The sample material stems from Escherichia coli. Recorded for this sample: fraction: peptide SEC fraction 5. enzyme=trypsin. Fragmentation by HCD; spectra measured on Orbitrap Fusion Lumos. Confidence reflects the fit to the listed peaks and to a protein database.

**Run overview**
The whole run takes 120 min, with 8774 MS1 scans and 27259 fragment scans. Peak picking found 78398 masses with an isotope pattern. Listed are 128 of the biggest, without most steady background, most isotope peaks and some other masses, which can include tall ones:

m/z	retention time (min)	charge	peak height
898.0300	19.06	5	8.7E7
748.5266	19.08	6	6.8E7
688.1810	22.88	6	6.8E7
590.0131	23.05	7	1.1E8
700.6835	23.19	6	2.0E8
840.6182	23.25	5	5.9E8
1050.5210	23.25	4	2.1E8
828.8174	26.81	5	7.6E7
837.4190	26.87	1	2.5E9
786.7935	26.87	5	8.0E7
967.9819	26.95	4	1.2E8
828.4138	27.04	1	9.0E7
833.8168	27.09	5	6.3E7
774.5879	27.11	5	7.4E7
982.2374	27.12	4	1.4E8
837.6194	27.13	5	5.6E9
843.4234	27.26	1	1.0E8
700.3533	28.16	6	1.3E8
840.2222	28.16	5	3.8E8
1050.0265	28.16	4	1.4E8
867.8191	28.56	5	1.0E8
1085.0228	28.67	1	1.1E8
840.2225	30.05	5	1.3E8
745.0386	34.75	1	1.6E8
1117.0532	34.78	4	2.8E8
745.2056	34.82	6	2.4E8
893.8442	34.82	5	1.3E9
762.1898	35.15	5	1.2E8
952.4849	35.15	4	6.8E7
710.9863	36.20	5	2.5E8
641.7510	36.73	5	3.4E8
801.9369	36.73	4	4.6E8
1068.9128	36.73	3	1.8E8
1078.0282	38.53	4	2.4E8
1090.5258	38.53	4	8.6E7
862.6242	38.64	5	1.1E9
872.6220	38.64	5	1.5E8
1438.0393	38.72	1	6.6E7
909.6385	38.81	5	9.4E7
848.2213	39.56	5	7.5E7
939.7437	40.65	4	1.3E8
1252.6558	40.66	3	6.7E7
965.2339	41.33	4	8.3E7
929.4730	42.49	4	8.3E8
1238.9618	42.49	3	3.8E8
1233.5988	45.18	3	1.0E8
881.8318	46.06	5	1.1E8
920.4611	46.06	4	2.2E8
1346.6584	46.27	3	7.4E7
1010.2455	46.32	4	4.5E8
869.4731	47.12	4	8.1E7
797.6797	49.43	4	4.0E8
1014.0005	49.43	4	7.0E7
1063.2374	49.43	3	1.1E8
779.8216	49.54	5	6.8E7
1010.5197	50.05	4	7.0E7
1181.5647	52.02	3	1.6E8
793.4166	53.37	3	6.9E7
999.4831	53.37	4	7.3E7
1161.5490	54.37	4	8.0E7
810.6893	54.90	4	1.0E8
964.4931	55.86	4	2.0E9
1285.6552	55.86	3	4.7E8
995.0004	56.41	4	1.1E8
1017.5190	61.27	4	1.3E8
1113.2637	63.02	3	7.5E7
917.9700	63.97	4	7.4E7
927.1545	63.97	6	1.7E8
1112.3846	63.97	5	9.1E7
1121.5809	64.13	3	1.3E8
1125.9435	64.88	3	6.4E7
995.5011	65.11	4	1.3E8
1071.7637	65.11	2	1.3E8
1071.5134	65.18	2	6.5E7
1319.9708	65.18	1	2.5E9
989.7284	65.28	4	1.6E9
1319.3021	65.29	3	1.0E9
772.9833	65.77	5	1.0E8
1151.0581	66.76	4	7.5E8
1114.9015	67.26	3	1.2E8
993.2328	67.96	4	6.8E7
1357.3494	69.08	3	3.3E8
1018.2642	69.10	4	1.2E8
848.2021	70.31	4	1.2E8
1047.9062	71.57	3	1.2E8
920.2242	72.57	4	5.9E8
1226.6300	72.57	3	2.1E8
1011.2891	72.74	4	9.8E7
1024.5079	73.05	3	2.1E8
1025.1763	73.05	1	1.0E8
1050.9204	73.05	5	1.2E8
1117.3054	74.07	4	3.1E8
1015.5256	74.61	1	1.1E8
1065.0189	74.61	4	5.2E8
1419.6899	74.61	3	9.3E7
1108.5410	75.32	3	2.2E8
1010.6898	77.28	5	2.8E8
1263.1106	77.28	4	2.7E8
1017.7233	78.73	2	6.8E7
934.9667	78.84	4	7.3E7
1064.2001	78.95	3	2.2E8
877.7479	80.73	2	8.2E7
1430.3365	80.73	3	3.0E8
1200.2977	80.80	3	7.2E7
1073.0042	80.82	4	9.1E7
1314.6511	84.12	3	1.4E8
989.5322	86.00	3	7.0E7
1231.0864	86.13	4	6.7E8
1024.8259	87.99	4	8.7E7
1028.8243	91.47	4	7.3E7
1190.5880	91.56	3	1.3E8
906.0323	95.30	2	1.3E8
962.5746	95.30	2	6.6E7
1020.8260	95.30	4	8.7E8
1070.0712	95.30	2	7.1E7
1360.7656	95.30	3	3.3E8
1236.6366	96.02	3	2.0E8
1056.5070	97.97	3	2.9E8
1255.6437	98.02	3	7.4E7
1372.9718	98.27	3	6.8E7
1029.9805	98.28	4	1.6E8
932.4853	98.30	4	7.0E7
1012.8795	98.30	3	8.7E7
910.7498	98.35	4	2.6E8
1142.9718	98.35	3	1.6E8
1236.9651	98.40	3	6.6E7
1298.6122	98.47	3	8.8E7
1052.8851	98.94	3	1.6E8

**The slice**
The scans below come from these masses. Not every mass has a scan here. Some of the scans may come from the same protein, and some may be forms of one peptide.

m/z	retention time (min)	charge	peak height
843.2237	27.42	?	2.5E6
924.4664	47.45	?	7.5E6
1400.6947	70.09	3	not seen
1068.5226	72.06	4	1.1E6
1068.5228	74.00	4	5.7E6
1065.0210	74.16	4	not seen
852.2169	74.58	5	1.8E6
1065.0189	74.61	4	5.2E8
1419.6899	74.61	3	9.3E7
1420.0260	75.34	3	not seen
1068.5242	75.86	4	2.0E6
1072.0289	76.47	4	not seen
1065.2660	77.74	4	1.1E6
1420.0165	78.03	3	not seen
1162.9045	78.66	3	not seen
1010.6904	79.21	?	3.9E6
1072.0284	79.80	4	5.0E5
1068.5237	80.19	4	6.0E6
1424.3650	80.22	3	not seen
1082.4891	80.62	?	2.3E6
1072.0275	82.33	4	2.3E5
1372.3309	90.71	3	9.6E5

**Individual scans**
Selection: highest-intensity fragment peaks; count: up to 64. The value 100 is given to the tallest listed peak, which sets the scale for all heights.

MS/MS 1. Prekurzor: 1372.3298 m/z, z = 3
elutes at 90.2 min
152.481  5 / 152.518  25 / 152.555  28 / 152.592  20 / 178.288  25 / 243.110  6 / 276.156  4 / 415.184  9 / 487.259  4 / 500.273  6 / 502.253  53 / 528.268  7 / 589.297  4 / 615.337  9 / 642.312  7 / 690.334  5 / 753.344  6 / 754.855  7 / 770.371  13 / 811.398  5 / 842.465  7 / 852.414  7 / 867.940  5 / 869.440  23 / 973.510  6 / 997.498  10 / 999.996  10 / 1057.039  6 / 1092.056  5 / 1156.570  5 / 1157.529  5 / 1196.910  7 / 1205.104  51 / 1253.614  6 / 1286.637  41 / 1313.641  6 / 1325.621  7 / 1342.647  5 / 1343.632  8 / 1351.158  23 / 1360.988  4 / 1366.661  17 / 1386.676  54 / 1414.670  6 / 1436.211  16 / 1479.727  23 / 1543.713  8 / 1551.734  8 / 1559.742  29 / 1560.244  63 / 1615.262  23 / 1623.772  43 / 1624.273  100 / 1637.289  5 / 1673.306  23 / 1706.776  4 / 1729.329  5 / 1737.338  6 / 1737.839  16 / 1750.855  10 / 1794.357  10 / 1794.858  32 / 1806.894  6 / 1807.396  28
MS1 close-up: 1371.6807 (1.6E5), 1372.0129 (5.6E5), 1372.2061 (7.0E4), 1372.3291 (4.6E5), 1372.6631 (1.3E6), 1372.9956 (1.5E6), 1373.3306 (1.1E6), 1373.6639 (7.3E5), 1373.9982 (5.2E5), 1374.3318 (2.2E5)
Fragment assignments:
m/z 243.110: internal-NQ
m/z 415.184: b4
m/z 487.259: y8²⁺
m/z 500.273: a5
m/z 528.268: b5
m/z 589.297: y5
m/z 642.312: b6
m/z 690.334: y11²⁺
m/z 753.344: b7-NH3
m/z 754.855: y12²⁺
m/z 770.371: b7
m/z 811.398: y13²⁺
m/z 852.414: b8-NH3
m/z 867.940: y14²⁺
m/z 869.440: b8
m/z 973.510: y8
m/z 997.498: b9
m/z 999.996: y16²⁺
m/z 1092.056: y18²⁺
m/z 1156.570: y19²⁺
m/z 1157.529: b10
m/z 1205.104: y20²⁺
m/z 1286.637: y21²⁺
m/z 1325.621: b12-H2O
m/z 1342.647: y22-NH3²⁺
m/z 1343.632: b12
m/z 1351.158: y22²⁺
m/z 1366.661: precursor-NH3³⁺
m/z 1386.676: y23²⁺
m/z 1414.670: b13
m/z 1436.211: y24²⁺
m/z 1479.727: y25²⁺
m/z 1543.713: b14
m/z 1559.742: y26²⁺
m/z 1560.244: y26²⁺ M+1
m/z 1615.262: y27-NH3²⁺
m/z 1623.772: y27²⁺
m/z 1624.273: y27²⁺ M+1
m/z 1673.306: y28²⁺
m/z 1706.776: b15
m/z 1737.338: y29²⁺
m/z 1737.839: y29²⁺ M+1
m/z 1794.357: y30²⁺
m/z 1794.858: y30²⁺ M+1
Putative IDs:
1. IEDGINQVQC[Carbamidomethyl]SVAEYPEAITYLLEQYDRVEAEE[Methyl]AR (40%)
2. IEDGINQVQC[Carbamidomethyl]SVAEYPEAITYLLEQYDRVEAE[Methyl]EAR (40%)
3. another sequence or form (20%)
Positional isomers that this scan does not fully resolve.
From: RNA polymerase sigma factor RpoD (rpoD, P00579)

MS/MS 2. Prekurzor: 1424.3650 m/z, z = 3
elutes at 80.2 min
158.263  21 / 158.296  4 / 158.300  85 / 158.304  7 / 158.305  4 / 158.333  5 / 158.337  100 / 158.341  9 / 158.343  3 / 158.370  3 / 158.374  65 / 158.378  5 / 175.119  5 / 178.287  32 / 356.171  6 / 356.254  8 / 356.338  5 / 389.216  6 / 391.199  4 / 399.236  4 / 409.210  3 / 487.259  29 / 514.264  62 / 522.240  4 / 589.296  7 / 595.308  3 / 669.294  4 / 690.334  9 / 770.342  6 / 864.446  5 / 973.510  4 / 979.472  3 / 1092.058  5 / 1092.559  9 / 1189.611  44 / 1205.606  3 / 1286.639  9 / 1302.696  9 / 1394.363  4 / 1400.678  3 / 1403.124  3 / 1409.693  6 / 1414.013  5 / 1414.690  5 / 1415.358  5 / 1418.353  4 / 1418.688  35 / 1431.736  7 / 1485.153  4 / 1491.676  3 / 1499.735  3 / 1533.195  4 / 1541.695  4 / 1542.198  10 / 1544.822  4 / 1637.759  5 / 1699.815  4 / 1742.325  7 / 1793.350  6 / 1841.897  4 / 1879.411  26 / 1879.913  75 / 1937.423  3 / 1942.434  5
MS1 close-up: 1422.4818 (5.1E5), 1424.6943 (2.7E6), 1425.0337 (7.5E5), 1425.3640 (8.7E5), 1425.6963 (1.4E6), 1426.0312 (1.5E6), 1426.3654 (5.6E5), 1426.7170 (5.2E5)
Fragment assignments:
m/z 175.119: y1
m/z 389.216: y3
m/z 391.199: b7-NH3²⁺
m/z 399.236: b3
m/z 409.210: y7²⁺
m/z 487.259: y8²⁺
m/z 514.264: b4
m/z 589.296: y5
m/z 690.334: y11²⁺
m/z 973.510: y8
m/z 1092.058: y18²⁺
m/z 1092.559: y18²⁺ M+1
m/z 1286.639: y21²⁺
m/z 1418.353: precursor-H2O³⁺
m/z 1418.688: precursor-NH3³⁺
m/z 1491.676: y12-NH3
m/z 1499.735: b13
m/z 1699.815: b15
m/z 1841.897: b31²⁺
m/z 1879.411: y32²⁺
m/z 1879.913: y15-H2O
Putative IDs:
1. RIEDGINQVQC[Carbamidomethyl]SVAEYPEAITYLLEQYDRVEAEE[Methyl]AR (35%)
2. another sequence or form (65%)
From: RNA polymerase sigma factor RpoD (rpoD, P00579), if the peptide is right

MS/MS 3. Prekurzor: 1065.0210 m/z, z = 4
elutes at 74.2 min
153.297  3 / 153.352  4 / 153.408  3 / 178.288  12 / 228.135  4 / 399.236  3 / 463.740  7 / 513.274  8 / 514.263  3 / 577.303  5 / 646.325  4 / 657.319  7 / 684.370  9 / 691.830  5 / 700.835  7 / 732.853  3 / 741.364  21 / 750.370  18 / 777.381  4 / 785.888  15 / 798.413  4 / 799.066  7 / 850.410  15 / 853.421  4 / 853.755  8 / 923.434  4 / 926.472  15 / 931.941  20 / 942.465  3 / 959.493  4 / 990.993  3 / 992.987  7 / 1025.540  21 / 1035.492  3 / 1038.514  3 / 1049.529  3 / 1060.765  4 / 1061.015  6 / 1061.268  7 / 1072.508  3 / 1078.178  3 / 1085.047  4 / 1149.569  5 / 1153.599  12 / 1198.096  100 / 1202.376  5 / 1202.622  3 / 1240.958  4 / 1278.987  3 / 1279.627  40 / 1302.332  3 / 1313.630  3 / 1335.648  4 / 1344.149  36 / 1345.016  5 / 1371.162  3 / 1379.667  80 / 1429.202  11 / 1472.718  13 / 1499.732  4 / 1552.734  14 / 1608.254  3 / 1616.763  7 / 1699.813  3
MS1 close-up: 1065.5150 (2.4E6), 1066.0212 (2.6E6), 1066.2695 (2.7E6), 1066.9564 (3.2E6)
Fragment assignments:
m/z 228.135: internal-IN
m/z 399.236: b3
m/z 463.740: b8²⁺
m/z 513.274: b9²⁺
m/z 514.263: b4
m/z 577.303: b10²⁺
m/z 657.319: b11²⁺
m/z 684.370: b6
m/z 691.830: b12-H2O²⁺
m/z 700.835: b12²⁺
m/z 741.364: b13-H2O²⁺
m/z 750.370: b13²⁺
m/z 777.381: b14-NH3²⁺
m/z 785.888: b14²⁺
m/z 798.413: b7
m/z 799.066: y20³⁺
m/z 850.410: b15²⁺
m/z 853.421: y21³⁺
m/z 853.755: y21³⁺ M+1
m/z 923.434: b16-NH3²⁺
m/z 926.472: b8
m/z 931.941: b16²⁺
m/z 942.465: y15²⁺
m/z 959.493: y8
m/z 992.987: y16²⁺
m/z 1025.540: b9
m/z 1035.492: y26³⁺
m/z 1049.529: y17²⁺
m/z 1060.765: precursor-NH3⁴⁺
m/z 1061.015: precursor-NH3⁴⁺ M+1
m/z 1061.268: precursor-NH3⁴⁺ M+2
m/z 1078.178: y27³⁺
m/z 1085.047: y18²⁺
m/z 1149.569: y19²⁺
m/z 1153.599: b10
m/z 1198.096: y20²⁺
m/z 1279.627: y21²⁺
m/z 1313.630: b11
m/z 1335.648: y22-NH3²⁺
m/z 1344.149: y22²⁺
m/z 1371.162: y23-NH3²⁺
m/z 1379.667: y23²⁺
m/z 1429.202: y24²⁺
m/z 1472.718: y25²⁺
m/z 1499.732: b13
m/z 1552.734: y26²⁺
m/z 1608.254: y27-NH3²⁺
m/z 1616.763: y27²⁺
m/z 1699.813: b15
Putative IDs:
1. RIEDGINQVQC[Carbamidomethyl]SVAEYPEAITYLLEQYDRVEAEEAR (99%)
From: RNA polymerase sigma factor RpoD (rpoD, P00579)

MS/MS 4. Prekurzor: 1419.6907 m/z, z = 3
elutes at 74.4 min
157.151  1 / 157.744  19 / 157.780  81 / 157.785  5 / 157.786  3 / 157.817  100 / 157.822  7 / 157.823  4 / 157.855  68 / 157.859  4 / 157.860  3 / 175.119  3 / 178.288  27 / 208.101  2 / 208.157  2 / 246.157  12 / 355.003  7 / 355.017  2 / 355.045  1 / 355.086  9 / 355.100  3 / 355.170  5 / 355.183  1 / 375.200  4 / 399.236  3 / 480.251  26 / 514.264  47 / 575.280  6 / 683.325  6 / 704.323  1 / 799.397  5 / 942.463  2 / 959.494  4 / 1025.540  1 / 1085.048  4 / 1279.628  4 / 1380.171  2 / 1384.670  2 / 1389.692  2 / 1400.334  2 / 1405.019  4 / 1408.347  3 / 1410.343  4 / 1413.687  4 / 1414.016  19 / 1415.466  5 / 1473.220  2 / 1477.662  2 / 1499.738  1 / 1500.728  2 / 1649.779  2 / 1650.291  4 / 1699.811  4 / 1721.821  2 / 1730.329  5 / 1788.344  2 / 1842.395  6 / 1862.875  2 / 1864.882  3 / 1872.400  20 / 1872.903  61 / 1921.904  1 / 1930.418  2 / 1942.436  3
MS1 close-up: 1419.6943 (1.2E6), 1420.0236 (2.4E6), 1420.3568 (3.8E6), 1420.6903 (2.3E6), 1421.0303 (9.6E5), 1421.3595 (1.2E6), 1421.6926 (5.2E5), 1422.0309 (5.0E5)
The same neutral mass as scan 3, in a different charge state and at about the same time. The peaks in common include scan 3's b4, b9, b13, b15, y8, y15²⁺, y18²⁺ and y21²⁺.
Fragment assignments:
m/z 175.119: y1
m/z 246.157: y2
m/z 375.200: y3
m/z 399.236: b3
m/z 480.251: y8²⁺
m/z 514.264: b4
m/z 575.280: y5
m/z 683.325: y11²⁺
m/z 704.323: y6
m/z 942.463: y15²⁺
m/z 959.494: y8
m/z 1025.540: b9
m/z 1085.048: y18²⁺
m/z 1279.628: y21²⁺
m/z 1413.687: precursor-H2O³⁺
m/z 1414.016: precursor-NH3³⁺
m/z 1477.662: y12-NH3
m/z 1499.738: b13
m/z 1649.779: b28²⁺
m/z 1650.291: b28²⁺ M+1
m/z 1699.811: b15
m/z 1721.821: y29-NH3²⁺
m/z 1730.329: y29²⁺
m/z 1862.875: b16
m/z 1872.400: y32²⁺
m/z 1872.903: y32²⁺ M+1
Putative IDs:
1. RIEDGINQVQC[Carbamidomethyl]SVAEYPEAITYLLEQYDRVEAEEAR (90%)
From: RNA polymerase sigma factor RpoD (rpoD, P00579)

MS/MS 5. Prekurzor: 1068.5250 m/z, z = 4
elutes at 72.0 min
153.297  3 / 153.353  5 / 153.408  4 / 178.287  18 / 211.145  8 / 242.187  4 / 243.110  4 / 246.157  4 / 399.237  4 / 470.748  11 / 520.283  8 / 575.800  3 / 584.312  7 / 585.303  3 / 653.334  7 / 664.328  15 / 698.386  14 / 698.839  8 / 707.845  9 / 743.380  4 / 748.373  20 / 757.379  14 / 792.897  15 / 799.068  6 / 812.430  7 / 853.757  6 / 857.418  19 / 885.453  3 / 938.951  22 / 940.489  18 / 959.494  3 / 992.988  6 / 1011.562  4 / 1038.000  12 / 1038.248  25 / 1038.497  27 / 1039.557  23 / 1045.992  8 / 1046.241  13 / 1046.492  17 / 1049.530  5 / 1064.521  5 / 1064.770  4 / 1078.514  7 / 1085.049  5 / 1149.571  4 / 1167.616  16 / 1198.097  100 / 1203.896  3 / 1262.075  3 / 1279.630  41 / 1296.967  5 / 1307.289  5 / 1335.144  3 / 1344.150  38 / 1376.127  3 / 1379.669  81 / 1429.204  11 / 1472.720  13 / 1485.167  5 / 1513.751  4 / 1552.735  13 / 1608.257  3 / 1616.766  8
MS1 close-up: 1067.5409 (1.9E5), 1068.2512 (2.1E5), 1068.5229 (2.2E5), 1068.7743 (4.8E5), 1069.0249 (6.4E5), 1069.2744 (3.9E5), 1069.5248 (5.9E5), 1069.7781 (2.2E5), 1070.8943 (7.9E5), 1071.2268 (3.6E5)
Fragment assignments: none made
Putative IDs: no peptide assigned

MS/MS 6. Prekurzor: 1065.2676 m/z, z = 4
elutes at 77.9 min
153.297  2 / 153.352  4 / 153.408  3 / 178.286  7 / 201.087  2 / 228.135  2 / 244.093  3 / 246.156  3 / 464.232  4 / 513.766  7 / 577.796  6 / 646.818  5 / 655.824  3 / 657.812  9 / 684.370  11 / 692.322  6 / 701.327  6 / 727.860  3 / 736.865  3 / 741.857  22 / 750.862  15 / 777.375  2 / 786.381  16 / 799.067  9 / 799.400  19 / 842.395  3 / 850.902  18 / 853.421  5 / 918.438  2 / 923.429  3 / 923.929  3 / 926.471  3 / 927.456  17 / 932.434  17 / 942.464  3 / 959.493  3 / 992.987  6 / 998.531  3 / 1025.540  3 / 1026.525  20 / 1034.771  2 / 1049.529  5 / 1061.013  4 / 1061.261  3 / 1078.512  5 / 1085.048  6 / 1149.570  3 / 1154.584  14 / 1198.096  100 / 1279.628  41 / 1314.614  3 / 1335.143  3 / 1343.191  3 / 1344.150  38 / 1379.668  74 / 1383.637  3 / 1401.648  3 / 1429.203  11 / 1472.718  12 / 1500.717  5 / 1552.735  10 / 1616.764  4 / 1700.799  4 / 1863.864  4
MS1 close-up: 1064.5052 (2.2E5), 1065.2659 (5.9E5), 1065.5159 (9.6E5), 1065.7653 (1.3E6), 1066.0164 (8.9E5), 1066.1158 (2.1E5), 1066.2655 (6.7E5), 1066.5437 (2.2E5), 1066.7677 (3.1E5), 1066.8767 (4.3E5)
Relative to scan 3, this peptide measures about 0.99 Da heavier. Shared peaks include scan 3's y21²⁺, y21³⁺, y22²⁺, y23²⁺, y24²⁺, y25²⁺, y26²⁺ and y27²⁺. Moved by the same mass, divided by the ion's charge: that scan's b7 to 799.400, b8 to 927.456, b8²⁺ to 464.232, b9 to 1026.525, b9²⁺ to 513.766.
Fragment assignments:
m/z 201.087: internal-AE
m/z 228.135: internal-QV
m/z 244.093: internal-N[Deamidated]Q
m/z 246.156: y2
m/z 464.232: b8²⁺
m/z 513.766: b9²⁺
m/z 577.796: b10²⁺
m/z 657.812: b11²⁺
m/z 684.370: b6
m/z 692.322: b12-H2O²⁺
m/z 701.327: b12²⁺
m/z 741.857: b13-H2O²⁺
m/z 750.862: b13²⁺
m/z 777.375: b14-H2O²⁺
m/z 786.381: b14²⁺
m/z 799.067: y20³⁺
m/z 799.400: b7
m/z 842.395: b15-NH3²⁺
m/z 850.902: b15²⁺
m/z 853.421: y21³⁺
m/z 923.429: b16-H2O²⁺
m/z 923.929: b16-NH3²⁺
m/z 927.456: b8
m/z 932.434: b16²⁺
m/z 942.464: y15²⁺
m/z 959.493: y8
m/z 992.987: y16²⁺
m/z 998.531: a9
m/z 1026.525: b9
m/z 1049.529: y17²⁺
m/z 1061.013: precursor-NH3⁴⁺
m/z 1061.261: precursor-NH3⁴⁺ M+1
m/z 1085.048: y18²⁺
m/z 1149.570: y19²⁺
m/z 1154.584: b10
m/z 1198.096: y20²⁺
m/z 1279.628: y21²⁺
m/z 1314.614: b11
m/z 1335.143: y22-H2O²⁺
m/z 1344.150: y22²⁺
m/z 1379.668: y23²⁺
m/z 1383.637: b12-H2O
m/z 1401.648: b12
m/z 1429.203: y24²⁺
m/z 1472.718: y25²⁺
m/z 1500.717: b13
m/z 1552.735: y26²⁺
m/z 1616.764: y27²⁺
m/z 1700.799: b15
m/z 1863.864: b16
Putative IDs:
1. RIEDGIN[Deamidated]QVQC[Carbamidomethyl]SVAEYPEAITYLLEQYDRVEAEEAR (98%)
From: RNA polymerase sigma factor RpoD (rpoD, P00579)

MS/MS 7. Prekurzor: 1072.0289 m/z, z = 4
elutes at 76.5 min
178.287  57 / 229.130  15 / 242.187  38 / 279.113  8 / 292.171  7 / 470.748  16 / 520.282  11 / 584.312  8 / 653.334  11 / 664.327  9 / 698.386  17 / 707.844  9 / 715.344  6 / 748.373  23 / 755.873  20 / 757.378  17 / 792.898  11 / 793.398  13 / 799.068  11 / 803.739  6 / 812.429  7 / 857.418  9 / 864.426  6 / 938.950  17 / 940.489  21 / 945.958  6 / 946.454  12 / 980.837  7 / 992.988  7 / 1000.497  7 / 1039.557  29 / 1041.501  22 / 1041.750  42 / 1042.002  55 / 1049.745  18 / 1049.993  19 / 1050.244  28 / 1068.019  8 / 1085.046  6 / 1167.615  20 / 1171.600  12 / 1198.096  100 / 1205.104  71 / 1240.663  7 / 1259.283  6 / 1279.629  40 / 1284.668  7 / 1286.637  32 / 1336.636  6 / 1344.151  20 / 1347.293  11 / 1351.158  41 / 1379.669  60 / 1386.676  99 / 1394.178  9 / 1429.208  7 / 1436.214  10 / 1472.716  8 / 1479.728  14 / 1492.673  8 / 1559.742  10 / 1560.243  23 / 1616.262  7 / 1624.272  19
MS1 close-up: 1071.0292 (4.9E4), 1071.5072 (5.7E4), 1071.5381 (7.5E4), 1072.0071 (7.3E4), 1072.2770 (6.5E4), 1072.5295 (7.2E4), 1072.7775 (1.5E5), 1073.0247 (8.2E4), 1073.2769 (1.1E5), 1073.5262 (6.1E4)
Fragment assignments: none made
Putative IDs: not identified

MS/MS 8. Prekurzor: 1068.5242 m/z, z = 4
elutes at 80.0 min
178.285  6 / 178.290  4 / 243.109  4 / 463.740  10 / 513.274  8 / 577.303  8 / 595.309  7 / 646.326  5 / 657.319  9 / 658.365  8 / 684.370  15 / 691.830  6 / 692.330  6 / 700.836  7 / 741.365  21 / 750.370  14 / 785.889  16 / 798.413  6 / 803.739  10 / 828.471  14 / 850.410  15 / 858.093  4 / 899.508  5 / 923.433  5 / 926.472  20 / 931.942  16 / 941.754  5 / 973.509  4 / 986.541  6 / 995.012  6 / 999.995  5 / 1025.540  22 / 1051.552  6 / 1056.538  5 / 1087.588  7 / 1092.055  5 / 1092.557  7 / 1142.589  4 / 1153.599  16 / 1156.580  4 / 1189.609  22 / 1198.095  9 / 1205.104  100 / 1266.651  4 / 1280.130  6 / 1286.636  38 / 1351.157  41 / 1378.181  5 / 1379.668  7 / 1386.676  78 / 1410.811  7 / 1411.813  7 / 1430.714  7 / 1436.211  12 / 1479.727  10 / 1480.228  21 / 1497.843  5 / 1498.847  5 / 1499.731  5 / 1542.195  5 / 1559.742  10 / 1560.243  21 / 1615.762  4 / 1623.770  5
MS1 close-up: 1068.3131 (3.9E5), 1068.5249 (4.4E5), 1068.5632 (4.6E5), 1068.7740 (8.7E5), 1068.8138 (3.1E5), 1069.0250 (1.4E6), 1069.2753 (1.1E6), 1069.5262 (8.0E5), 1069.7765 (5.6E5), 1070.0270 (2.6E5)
Fragment assignments:
m/z 243.109: internal-NQ
m/z 463.740: b8²⁺
m/z 513.274: b9²⁺
m/z 577.303: b10²⁺
m/z 657.319: b11²⁺
m/z 684.370: b6
m/z 691.830: b12-H2O²⁺
m/z 692.330: b12-H2O²⁺ M+1
m/z 700.836: b12²⁺
m/z 741.365: b13-H2O²⁺
m/z 750.370: b13²⁺
m/z 785.889: b14²⁺
m/z 798.413: b7
m/z 803.739: y20³⁺
m/z 850.410: b15²⁺
m/z 858.093: y21³⁺
m/z 923.433: b16-NH3²⁺
m/z 926.472: b8
m/z 931.942: b16²⁺
m/z 973.509: y8
m/z 999.995: y16²⁺
m/z 1025.540: b9
m/z 1056.538: y17²⁺
m/z 1092.055: y18²⁺
m/z 1092.557: y18²⁺ M+1
m/z 1153.599: b10
m/z 1156.580: y19²⁺
m/z 1205.104: y20²⁺
m/z 1286.636: y21²⁺
m/z 1351.157: y22²⁺
m/z 1379.668: y11
m/z 1386.676: y23²⁺
m/z 1436.211: y24²⁺
m/z 1479.727: y25²⁺
m/z 1480.228: y25²⁺ M+1
m/z 1499.731: b13
m/z 1559.742: y26²⁺
m/z 1560.243: y26²⁺ M+1
m/z 1623.770: y27²⁺
Putative IDs:
1. RIEDGINQVQC[Carbamidomethyl]SVAEYPEAITYLLEQYDRVE[Methyl]AEEAR (10%)
2. RIEDGINQVQC[Carbamidomethyl]SVAEYPEAITYLLEQYDRVEAE[Methyl]EAR (10%)
3. RIEDGINQVQC[Carbamidomethyl]SVAEYPEAITYLLEQYDRVEAEE[Methyl]AR (10%)
4. RIEDGINQVQC[Carbamidomethyl]SVAEYPEAITYLLEQYDR[Methyl]VEAEEAR (5%)
5. another sequence or form (65%)
Positional isomers that this scan does not fully resolve.
From: RNA polymerase sigma factor RpoD (rpoD, P00579), if the peptide is right

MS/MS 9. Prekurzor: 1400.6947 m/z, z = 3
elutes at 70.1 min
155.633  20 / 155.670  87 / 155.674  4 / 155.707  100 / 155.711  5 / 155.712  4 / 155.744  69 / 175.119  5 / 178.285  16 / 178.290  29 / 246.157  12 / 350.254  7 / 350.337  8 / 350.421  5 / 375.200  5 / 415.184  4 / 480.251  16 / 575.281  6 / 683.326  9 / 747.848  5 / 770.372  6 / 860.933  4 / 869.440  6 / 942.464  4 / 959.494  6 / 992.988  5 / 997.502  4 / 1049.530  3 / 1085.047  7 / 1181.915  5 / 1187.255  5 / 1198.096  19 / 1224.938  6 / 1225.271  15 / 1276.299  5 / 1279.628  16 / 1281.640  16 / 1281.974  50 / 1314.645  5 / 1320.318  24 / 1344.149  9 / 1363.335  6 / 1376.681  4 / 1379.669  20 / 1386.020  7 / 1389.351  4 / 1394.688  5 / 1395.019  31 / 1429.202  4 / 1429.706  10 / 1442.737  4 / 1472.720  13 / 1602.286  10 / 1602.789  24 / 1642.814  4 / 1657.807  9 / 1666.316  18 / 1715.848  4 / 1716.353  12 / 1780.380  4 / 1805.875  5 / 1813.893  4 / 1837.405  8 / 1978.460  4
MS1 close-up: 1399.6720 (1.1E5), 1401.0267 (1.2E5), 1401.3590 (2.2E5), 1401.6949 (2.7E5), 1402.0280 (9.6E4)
Relative to scan 4, this peptide measures about 56.99 Da lighter. Recurring here: scan 4's y3, y5, y8, y8²⁺, y11²⁺, y15²⁺, y18²⁺ and y21²⁺.
Fragment assignments:
m/z 175.119: y1
m/z 246.157: y2
m/z 375.200: y3
m/z 415.184: internal-IEDG
m/z 480.251: y8²⁺
m/z 575.281: y5
m/z 683.326: y11²⁺
m/z 747.848: y12²⁺
m/z 860.933: y14²⁺
m/z 942.464: y15²⁺
m/z 959.494: y8
m/z 992.988: y16²⁺
m/z 1049.530: y17²⁺
m/z 1085.047: y18²⁺
m/z 1198.096: y20²⁺
m/z 1279.628: y21²⁺
m/z 1344.149: y22²⁺
m/z 1379.669: y23²⁺
m/z 1394.688: precursor-H2O³⁺
m/z 1395.019: precursor-NH3³⁺
m/z 1429.202: y24²⁺
m/z 1429.706: y24²⁺ M+1
m/z 1472.720: y25²⁺
Putative IDs:
1. RIEDGINQVQCSVAEYPEAITYLLEQYDRVEAEEAR (90%)
From: RNA polymerase sigma factor RpoD (rpoD, P00579)

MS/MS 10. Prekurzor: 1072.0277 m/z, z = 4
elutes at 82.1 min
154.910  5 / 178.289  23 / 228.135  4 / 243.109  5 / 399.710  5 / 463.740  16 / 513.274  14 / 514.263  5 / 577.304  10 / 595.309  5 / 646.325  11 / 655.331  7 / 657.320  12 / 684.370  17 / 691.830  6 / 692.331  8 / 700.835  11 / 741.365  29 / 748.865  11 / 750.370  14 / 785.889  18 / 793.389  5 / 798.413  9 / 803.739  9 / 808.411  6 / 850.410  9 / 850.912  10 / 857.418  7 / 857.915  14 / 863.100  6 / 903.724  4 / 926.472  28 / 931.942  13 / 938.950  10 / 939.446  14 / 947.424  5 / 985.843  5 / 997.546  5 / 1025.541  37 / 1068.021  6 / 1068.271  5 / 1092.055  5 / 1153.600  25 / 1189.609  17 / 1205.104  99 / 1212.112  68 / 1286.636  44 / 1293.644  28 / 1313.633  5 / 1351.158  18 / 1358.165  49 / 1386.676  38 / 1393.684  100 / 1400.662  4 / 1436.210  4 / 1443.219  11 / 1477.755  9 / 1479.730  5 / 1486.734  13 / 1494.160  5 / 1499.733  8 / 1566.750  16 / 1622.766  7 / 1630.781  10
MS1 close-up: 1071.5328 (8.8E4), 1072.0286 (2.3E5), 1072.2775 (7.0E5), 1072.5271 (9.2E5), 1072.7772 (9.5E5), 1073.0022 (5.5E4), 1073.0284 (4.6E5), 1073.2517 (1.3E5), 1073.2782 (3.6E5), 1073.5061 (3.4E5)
Fragment assignments: none made
Putative IDs: no peptide assigned

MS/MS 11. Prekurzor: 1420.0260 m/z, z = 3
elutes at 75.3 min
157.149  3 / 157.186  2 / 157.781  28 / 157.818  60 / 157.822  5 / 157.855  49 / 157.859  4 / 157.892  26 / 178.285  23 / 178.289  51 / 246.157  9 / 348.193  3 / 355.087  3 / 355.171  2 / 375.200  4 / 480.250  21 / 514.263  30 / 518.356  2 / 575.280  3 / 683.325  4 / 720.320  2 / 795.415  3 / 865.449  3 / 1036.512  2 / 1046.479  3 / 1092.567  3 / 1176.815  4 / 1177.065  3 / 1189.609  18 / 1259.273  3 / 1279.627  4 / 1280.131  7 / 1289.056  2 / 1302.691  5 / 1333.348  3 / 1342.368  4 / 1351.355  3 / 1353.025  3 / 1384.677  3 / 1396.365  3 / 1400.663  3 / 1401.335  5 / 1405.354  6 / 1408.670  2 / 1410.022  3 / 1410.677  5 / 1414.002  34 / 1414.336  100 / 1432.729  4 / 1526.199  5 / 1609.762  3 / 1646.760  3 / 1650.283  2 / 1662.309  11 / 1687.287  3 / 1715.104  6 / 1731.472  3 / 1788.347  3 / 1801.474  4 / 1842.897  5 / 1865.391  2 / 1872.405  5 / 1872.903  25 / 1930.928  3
Fragment assignments:
m/z 246.157: y2
m/z 375.200: y3
m/z 480.250: y8²⁺
m/z 514.263: b4
m/z 575.280: y5
m/z 683.325: y11²⁺
m/z 1279.627: y21²⁺
m/z 1280.131: y21²⁺ M+1
m/z 1400.663: b12
m/z 1414.002: precursor-NH3³⁺
m/z 1414.336: precursor-NH3³⁺ M+1
m/z 1872.405: y32²⁺
m/z 1872.903: y32²⁺ M+1
Putative IDs:
1. RIEDGINQVQC[Carbamidomethyl]SVAEYPEAITYLLEQYDRVEAEEAR isolated at M+1 (60%)
2. another sequence or form (40%)
From: RNA polymerase sigma factor RpoD (rpoD, P00579), if the peptide is right

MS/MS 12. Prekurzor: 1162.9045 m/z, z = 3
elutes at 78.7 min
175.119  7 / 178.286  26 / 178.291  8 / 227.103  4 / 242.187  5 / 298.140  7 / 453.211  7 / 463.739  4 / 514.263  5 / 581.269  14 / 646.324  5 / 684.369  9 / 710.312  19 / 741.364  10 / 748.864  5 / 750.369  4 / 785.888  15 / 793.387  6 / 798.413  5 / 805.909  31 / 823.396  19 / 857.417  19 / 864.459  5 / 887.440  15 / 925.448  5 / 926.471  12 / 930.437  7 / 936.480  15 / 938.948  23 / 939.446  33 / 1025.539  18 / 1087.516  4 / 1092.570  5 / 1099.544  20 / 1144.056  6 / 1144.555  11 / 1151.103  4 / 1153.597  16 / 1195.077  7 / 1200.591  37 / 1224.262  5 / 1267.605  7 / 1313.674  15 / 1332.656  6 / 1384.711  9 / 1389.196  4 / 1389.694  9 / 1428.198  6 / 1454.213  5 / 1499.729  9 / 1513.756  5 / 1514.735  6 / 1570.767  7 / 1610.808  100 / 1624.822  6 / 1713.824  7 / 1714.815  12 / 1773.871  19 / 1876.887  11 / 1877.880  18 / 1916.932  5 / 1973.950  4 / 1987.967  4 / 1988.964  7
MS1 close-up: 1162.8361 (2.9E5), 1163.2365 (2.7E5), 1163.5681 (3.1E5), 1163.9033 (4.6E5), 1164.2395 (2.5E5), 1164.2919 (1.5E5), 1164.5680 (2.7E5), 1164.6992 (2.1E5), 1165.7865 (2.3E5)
Relative to scan 4, this peptide measures about 770.36 Da lighter. The peaks in common include scan 4's b4, b9, b13 and y1.
Fragment assignments:
m/z 175.119: y1
m/z 227.103: internal-PE
m/z 298.140: internal-PEA
m/z 453.211: y3
m/z 463.739: b8²⁺
m/z 514.263: b4
m/z 581.269: y4
m/z 684.369: b6
m/z 710.312: y5
m/z 741.364: b13-H2O²⁺
m/z 748.864: y12-NH3²⁺
m/z 750.369: b13²⁺
m/z 785.888: b14²⁺
m/z 798.413: b7
m/z 805.909: y13²⁺
m/z 823.396: y6
m/z 857.417: b15²⁺
m/z 887.440: y14²⁺
m/z 926.471: b8
m/z 930.437: b16-NH3²⁺
m/z 936.480: y7
m/z 938.948: b16²⁺
m/z 939.446: b16²⁺ M+1
m/z 1025.539: b9
m/z 1087.516: b19²⁺
m/z 1099.544: y8
m/z 1144.056: b20²⁺
m/z 1144.555: b20²⁺ M+1
m/z 1153.597: b10
m/z 1200.591: y9
m/z 1267.605: b22-NH3²⁺
m/z 1313.674: y10
m/z 1332.656: b23²⁺
m/z 1384.711: y11
m/z 1389.196: b24²⁺
m/z 1389.694: b24²⁺ M+1
m/z 1499.729: b13
m/z 1513.756: y12
m/z 1570.767: b14
m/z 1610.808: y13
m/z 1713.824: b15
m/z 1714.815: b15 M+1
m/z 1773.871: y14
m/z 1876.887: b16
m/z 1877.880: b16 M+1
m/z 1916.932: y15
m/z 1973.950: b17
m/z 1987.967: y16
m/z 1988.964: y16 M+1
Putative IDs:
1. RIEDGINQVQC[Carbamidomethyl]SVAE[Methyl]YPEAITYLLEQYDR (90%)
From: RNA polymerase sigma factor RpoD (rpoD, P00579)

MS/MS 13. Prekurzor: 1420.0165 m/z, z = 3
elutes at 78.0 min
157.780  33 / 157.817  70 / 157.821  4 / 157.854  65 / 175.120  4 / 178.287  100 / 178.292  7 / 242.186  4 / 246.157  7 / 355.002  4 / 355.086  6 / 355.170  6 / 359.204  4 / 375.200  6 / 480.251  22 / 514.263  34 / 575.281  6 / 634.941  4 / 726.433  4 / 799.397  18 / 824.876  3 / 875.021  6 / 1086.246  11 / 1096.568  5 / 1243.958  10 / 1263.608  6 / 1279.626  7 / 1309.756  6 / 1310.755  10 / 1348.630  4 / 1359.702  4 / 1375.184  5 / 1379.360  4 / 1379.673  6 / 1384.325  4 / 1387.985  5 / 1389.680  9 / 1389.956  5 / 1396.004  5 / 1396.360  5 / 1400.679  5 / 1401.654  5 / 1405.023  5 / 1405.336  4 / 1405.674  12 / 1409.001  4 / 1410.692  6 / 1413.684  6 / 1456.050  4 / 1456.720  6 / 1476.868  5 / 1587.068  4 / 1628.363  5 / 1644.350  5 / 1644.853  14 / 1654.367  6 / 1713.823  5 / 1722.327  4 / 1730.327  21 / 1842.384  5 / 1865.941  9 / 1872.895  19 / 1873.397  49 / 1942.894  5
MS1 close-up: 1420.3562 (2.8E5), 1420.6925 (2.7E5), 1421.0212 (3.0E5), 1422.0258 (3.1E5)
The same neutral mass as scan 6, at another charge and at about the same time. The peaks in common include that scan's b7, b12, y2, y21²⁺ and y23²⁺.
Fragment assignments:
m/z 175.120: y1
m/z 246.157: y2
m/z 375.200: y3
m/z 480.251: y8²⁺
m/z 514.263: b4
m/z 575.281: y5
m/z 799.397: b7
m/z 1279.626: y21²⁺
m/z 1379.673: y23²⁺
m/z 1401.654: b12
m/z 1730.327: y29²⁺
m/z 1842.384: b31²⁺
m/z 1872.895: y32²⁺
m/z 1873.397: y32²⁺ M+1
m/z 1942.894: b17-H2O
Putative IDs:
1. RIEDGIN[Deamidated]QVQC[Carbamidomethyl]SVAEYPEAITYLLEQYDRVEAEEAR (90%)
From: RNA polymerase sigma factor RpoD (rpoD, P00579)

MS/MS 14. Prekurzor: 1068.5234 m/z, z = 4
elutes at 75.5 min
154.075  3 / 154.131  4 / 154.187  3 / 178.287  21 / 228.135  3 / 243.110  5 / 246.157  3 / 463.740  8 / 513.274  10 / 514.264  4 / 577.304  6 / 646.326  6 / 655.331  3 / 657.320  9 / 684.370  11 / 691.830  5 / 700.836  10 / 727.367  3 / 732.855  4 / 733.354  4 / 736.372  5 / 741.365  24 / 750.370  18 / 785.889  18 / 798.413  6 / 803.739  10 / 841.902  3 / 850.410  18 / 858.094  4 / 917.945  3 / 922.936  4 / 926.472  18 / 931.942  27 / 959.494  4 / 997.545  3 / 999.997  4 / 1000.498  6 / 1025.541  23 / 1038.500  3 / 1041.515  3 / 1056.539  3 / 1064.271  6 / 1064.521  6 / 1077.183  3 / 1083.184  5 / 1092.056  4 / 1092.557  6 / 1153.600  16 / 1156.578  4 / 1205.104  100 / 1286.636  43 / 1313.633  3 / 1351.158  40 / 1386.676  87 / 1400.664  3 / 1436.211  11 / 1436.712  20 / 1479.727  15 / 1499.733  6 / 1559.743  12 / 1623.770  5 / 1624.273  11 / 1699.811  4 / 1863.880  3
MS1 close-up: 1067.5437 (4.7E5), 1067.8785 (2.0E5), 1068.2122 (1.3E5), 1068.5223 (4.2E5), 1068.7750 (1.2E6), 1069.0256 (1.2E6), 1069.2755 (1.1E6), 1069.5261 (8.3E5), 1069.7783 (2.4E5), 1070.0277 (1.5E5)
Fragment assignments:
m/z 228.135: internal-IN
m/z 243.110: internal-NQ
m/z 246.157: y2
m/z 463.740: b8²⁺
m/z 513.274: b9²⁺
m/z 514.264: b4
m/z 577.304: b10²⁺
m/z 657.320: b11²⁺
m/z 684.370: b6
m/z 691.830: b12-H2O²⁺
m/z 700.836: b12²⁺
m/z 741.365: b13-H2O²⁺
m/z 750.370: b13²⁺
m/z 785.889: b14²⁺
m/z 798.413: b7
m/z 803.739: y20³⁺
m/z 841.902: b15-NH3²⁺
m/z 850.410: b15²⁺
m/z 858.094: y21³⁺
m/z 922.936: b16-H2O²⁺
m/z 926.472: b8
m/z 931.942: b16²⁺
m/z 959.494: y8
m/z 997.545: a9
m/z 999.997: y16²⁺
m/z 1000.498: y16²⁺ M+1
m/z 1025.541: b9
m/z 1056.539: y17²⁺
m/z 1064.271: precursor-NH3⁴⁺
m/z 1064.521: precursor-NH3⁴⁺ M+1
m/z 1092.056: y18²⁺
m/z 1092.557: y18²⁺ M+1
m/z 1153.600: b10
m/z 1156.578: y19²⁺
m/z 1205.104: y20²⁺
m/z 1286.636: y21²⁺
m/z 1313.633: b11
m/z 1351.158: y22²⁺
m/z 1386.676: y23²⁺
m/z 1400.664: b12
m/z 1436.211: y24²⁺
m/z 1436.712: y24²⁺ M+1
m/z 1479.727: y25²⁺
m/z 1499.733: b13
m/z 1559.743: y26²⁺
m/z 1623.770: y27²⁺
m/z 1624.273: y27²⁺ M+1
m/z 1699.811: b15
Putative IDs:
1. RIEDGINQVQC[Carbamidomethyl]SVAEYPEAITYLLE[Methyl]QYDRVEAEEAR (45%)
2. RIEDGINQVQC[Carbamidomethyl]SVAEYPEAITYLLEQYD[Methyl]RVEAEEAR (20%)
3. another sequence or form (35%)
Positional isomers that this scan does not fully resolve.
From: RNA polymerase sigma factor RpoD (rpoD, P00579), if the peptide is right

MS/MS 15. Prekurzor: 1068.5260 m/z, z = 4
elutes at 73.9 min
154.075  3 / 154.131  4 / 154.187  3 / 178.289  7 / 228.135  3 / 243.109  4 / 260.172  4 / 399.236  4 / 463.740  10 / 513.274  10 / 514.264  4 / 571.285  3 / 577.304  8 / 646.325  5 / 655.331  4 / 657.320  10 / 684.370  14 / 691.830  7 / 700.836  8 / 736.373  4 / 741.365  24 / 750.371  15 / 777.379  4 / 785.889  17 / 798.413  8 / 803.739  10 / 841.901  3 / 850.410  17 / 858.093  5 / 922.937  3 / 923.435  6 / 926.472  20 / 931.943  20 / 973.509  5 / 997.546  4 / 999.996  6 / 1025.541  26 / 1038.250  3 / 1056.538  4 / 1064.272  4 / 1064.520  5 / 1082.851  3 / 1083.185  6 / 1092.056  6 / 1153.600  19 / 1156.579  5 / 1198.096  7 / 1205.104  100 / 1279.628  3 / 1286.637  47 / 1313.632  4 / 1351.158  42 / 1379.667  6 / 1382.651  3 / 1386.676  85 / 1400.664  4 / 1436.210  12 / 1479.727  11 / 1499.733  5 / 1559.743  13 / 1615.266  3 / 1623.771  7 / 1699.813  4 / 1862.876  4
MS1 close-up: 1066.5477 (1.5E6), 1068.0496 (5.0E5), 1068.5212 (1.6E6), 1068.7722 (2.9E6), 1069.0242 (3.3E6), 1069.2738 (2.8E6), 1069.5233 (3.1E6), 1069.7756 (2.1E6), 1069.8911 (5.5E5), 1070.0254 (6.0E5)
Fragment assignments:
m/z 228.135: internal-IN
m/z 243.109: internal-NQ
m/z 399.236: b3
m/z 463.740: b8²⁺
m/z 513.274: b9²⁺
m/z 514.264: b4
m/z 571.285: b5
m/z 577.304: b10²⁺
m/z 657.320: b11²⁺
m/z 684.370: b6
m/z 691.830: b12-H2O²⁺
m/z 700.836: b12²⁺
m/z 741.365: b13-H2O²⁺
m/z 750.371: b13²⁺
m/z 777.379: b14-NH3²⁺
m/z 785.889: b14²⁺
m/z 798.413: b7
m/z 803.739: y20³⁺
m/z 841.901: b15-NH3²⁺
m/z 850.410: b15²⁺
m/z 858.093: y21³⁺
m/z 922.937: b16-H2O²⁺
m/z 923.435: b16-NH3²⁺
m/z 926.472: b8
m/z 931.943: b16²⁺
m/z 973.509: y8
m/z 997.546: a9
m/z 999.996: y16²⁺
m/z 1025.541: b9
m/z 1056.538: y17²⁺
m/z 1064.272: precursor-NH3⁴⁺
m/z 1064.520: precursor-NH3⁴⁺ M+1
m/z 1082.851: y27³⁺
m/z 1083.185: y27³⁺ M+1
m/z 1092.056: y18²⁺
m/z 1153.600: b10
m/z 1156.579: y19²⁺
m/z 1205.104: y20²⁺
m/z 1286.637: y21²⁺
m/z 1313.632: b11
m/z 1351.158: y22²⁺
m/z 1379.667: y11
m/z 1382.651: b12-H2O
m/z 1386.676: y23²⁺
m/z 1400.664: b12
m/z 1436.210: y24²⁺
m/z 1479.727: y25²⁺
m/z 1499.733: b13
m/z 1559.743: y26²⁺
m/z 1615.266: y27-NH3²⁺
m/z 1623.771: y27²⁺
m/z 1699.813: b15
m/z 1862.876: b16
Putative IDs:
1. RIEDGINQVQC[Carbamidomethyl]SVAEYPEAITYLLEQYDRVE[Methyl]AEEAR (20%)
2. RIEDGINQVQC[Carbamidomethyl]SVAEYPEAITYLLEQYDRVEAE[Methyl]EAR (20%)
3. RIEDGINQVQC[Carbamidomethyl]SVAEYPEAITYLLEQYDRVEAEE[Methyl]AR (20%)
4. RIEDGINQVQC[Carbamidomethyl]SVAEYPEAITYLLEQYDR[Methyl]VEAEEAR (10%)
5. another sequence or form (30%)
Positional isomers that this scan does not fully resolve.
From: RNA polymerase sigma factor RpoD (rpoD, P00579), if the peptide is right

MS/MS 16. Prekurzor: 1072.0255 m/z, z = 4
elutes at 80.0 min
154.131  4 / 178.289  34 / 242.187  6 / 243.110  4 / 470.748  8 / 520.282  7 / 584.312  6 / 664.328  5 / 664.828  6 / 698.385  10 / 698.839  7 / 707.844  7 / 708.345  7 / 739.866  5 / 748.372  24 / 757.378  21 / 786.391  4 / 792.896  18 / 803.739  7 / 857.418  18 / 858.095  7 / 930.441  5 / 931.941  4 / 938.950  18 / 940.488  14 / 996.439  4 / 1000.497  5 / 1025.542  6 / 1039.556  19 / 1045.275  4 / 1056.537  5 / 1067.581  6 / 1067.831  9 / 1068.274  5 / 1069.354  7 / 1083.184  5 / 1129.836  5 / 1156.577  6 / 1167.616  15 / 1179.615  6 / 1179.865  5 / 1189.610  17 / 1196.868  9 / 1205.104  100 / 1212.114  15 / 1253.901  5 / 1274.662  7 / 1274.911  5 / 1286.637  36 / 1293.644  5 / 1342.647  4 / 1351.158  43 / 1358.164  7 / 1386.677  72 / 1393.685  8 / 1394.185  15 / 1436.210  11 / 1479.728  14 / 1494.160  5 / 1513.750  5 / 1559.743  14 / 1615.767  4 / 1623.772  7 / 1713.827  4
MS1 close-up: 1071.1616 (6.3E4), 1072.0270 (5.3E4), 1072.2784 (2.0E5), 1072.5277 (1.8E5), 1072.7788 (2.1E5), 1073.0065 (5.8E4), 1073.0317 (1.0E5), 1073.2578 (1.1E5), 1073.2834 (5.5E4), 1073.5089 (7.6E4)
Fragment assignments: none made
Putative IDs: unassigned

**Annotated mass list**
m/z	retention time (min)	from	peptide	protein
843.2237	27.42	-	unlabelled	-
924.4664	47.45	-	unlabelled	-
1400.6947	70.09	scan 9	RIEDGINQVQCSVAEYPEAITYLLEQYDRVEAEEAR	rpoD
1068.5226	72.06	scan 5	unlabelled	-
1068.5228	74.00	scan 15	RIEDGINQVQC[Carbamidomethyl]SVAEYPEAITYLLEQYDRVE[Methyl]AEEAR (only a guess)	rpoD, if the peptide is right
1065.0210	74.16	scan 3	RIEDGINQVQC[Carbamidomethyl]SVAEYPEAITYLLEQYDRVEAEEAR	rpoD
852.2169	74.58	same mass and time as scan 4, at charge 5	RIEDGINQVQC[Carbamidomethyl]SVAEYPEAITYLLEQYDRVEAEEAR	rpoD
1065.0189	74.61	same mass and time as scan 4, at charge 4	RIEDGINQVQC[Carbamidomethyl]SVAEYPEAITYLLEQYDRVEAEEAR	rpoD
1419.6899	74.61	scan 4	RIEDGINQVQC[Carbamidomethyl]SVAEYPEAITYLLEQYDRVEAEEAR	rpoD
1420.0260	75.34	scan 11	RIEDGINQVQC[Carbamidomethyl]SVAEYPEAITYLLEQYDRVEAEEAR isolated at M+1 (uncertain)	rpoD, if the peptide is right
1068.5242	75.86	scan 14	RIEDGINQVQC[Carbamidomethyl]SVAEYPEAITYLLE[Methyl]QYDRVEAEEAR (only a guess)	rpoD, if the peptide is right
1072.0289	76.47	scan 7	unlabelled	-
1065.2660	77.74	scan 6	RIEDGIN[Deamidated]QVQC[Carbamidomethyl]SVAEYPEAITYLLEQYDRVEAEEAR	rpoD
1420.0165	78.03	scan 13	RIEDGIN[Deamidated]QVQC[Carbamidomethyl]SVAEYPEAITYLLEQYDRVEAEEAR	rpoD
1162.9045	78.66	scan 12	RIEDGINQVQC[Carbamidomethyl]SVAE[Methyl]YPEAITYLLEQYDR	rpoD
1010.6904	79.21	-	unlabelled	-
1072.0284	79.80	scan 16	unlabelled	-
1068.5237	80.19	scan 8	RIEDGINQVQC[Carbamidomethyl]SVAEYPEAITYLLEQYDRVE[Methyl]AEEAR (only a guess)	rpoD, if the peptide is right
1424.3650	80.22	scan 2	RIEDGINQVQC[Carbamidomethyl]SVAEYPEAITYLLEQYDRVEAEE[Methyl]AR (only a guess)	rpoD, if the peptide is right
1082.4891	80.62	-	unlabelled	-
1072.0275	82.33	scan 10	unlabelled	-
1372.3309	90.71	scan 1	IEDGINQVQC[Carbamidomethyl]SVAEYPEAITYLLEQYDRVEAEE[Methyl]AR (site uncertain)	rpoD

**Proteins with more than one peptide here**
- Scans 1, 3, 4, 6, 9, 12 and 13: 3 peptides of RNA polymerase sigma factor RpoD (rpoD, P00579). These scans cover residues 122-157 of its 613 residues. Scans 2, 8, 11, 14 and 15 may belong here too.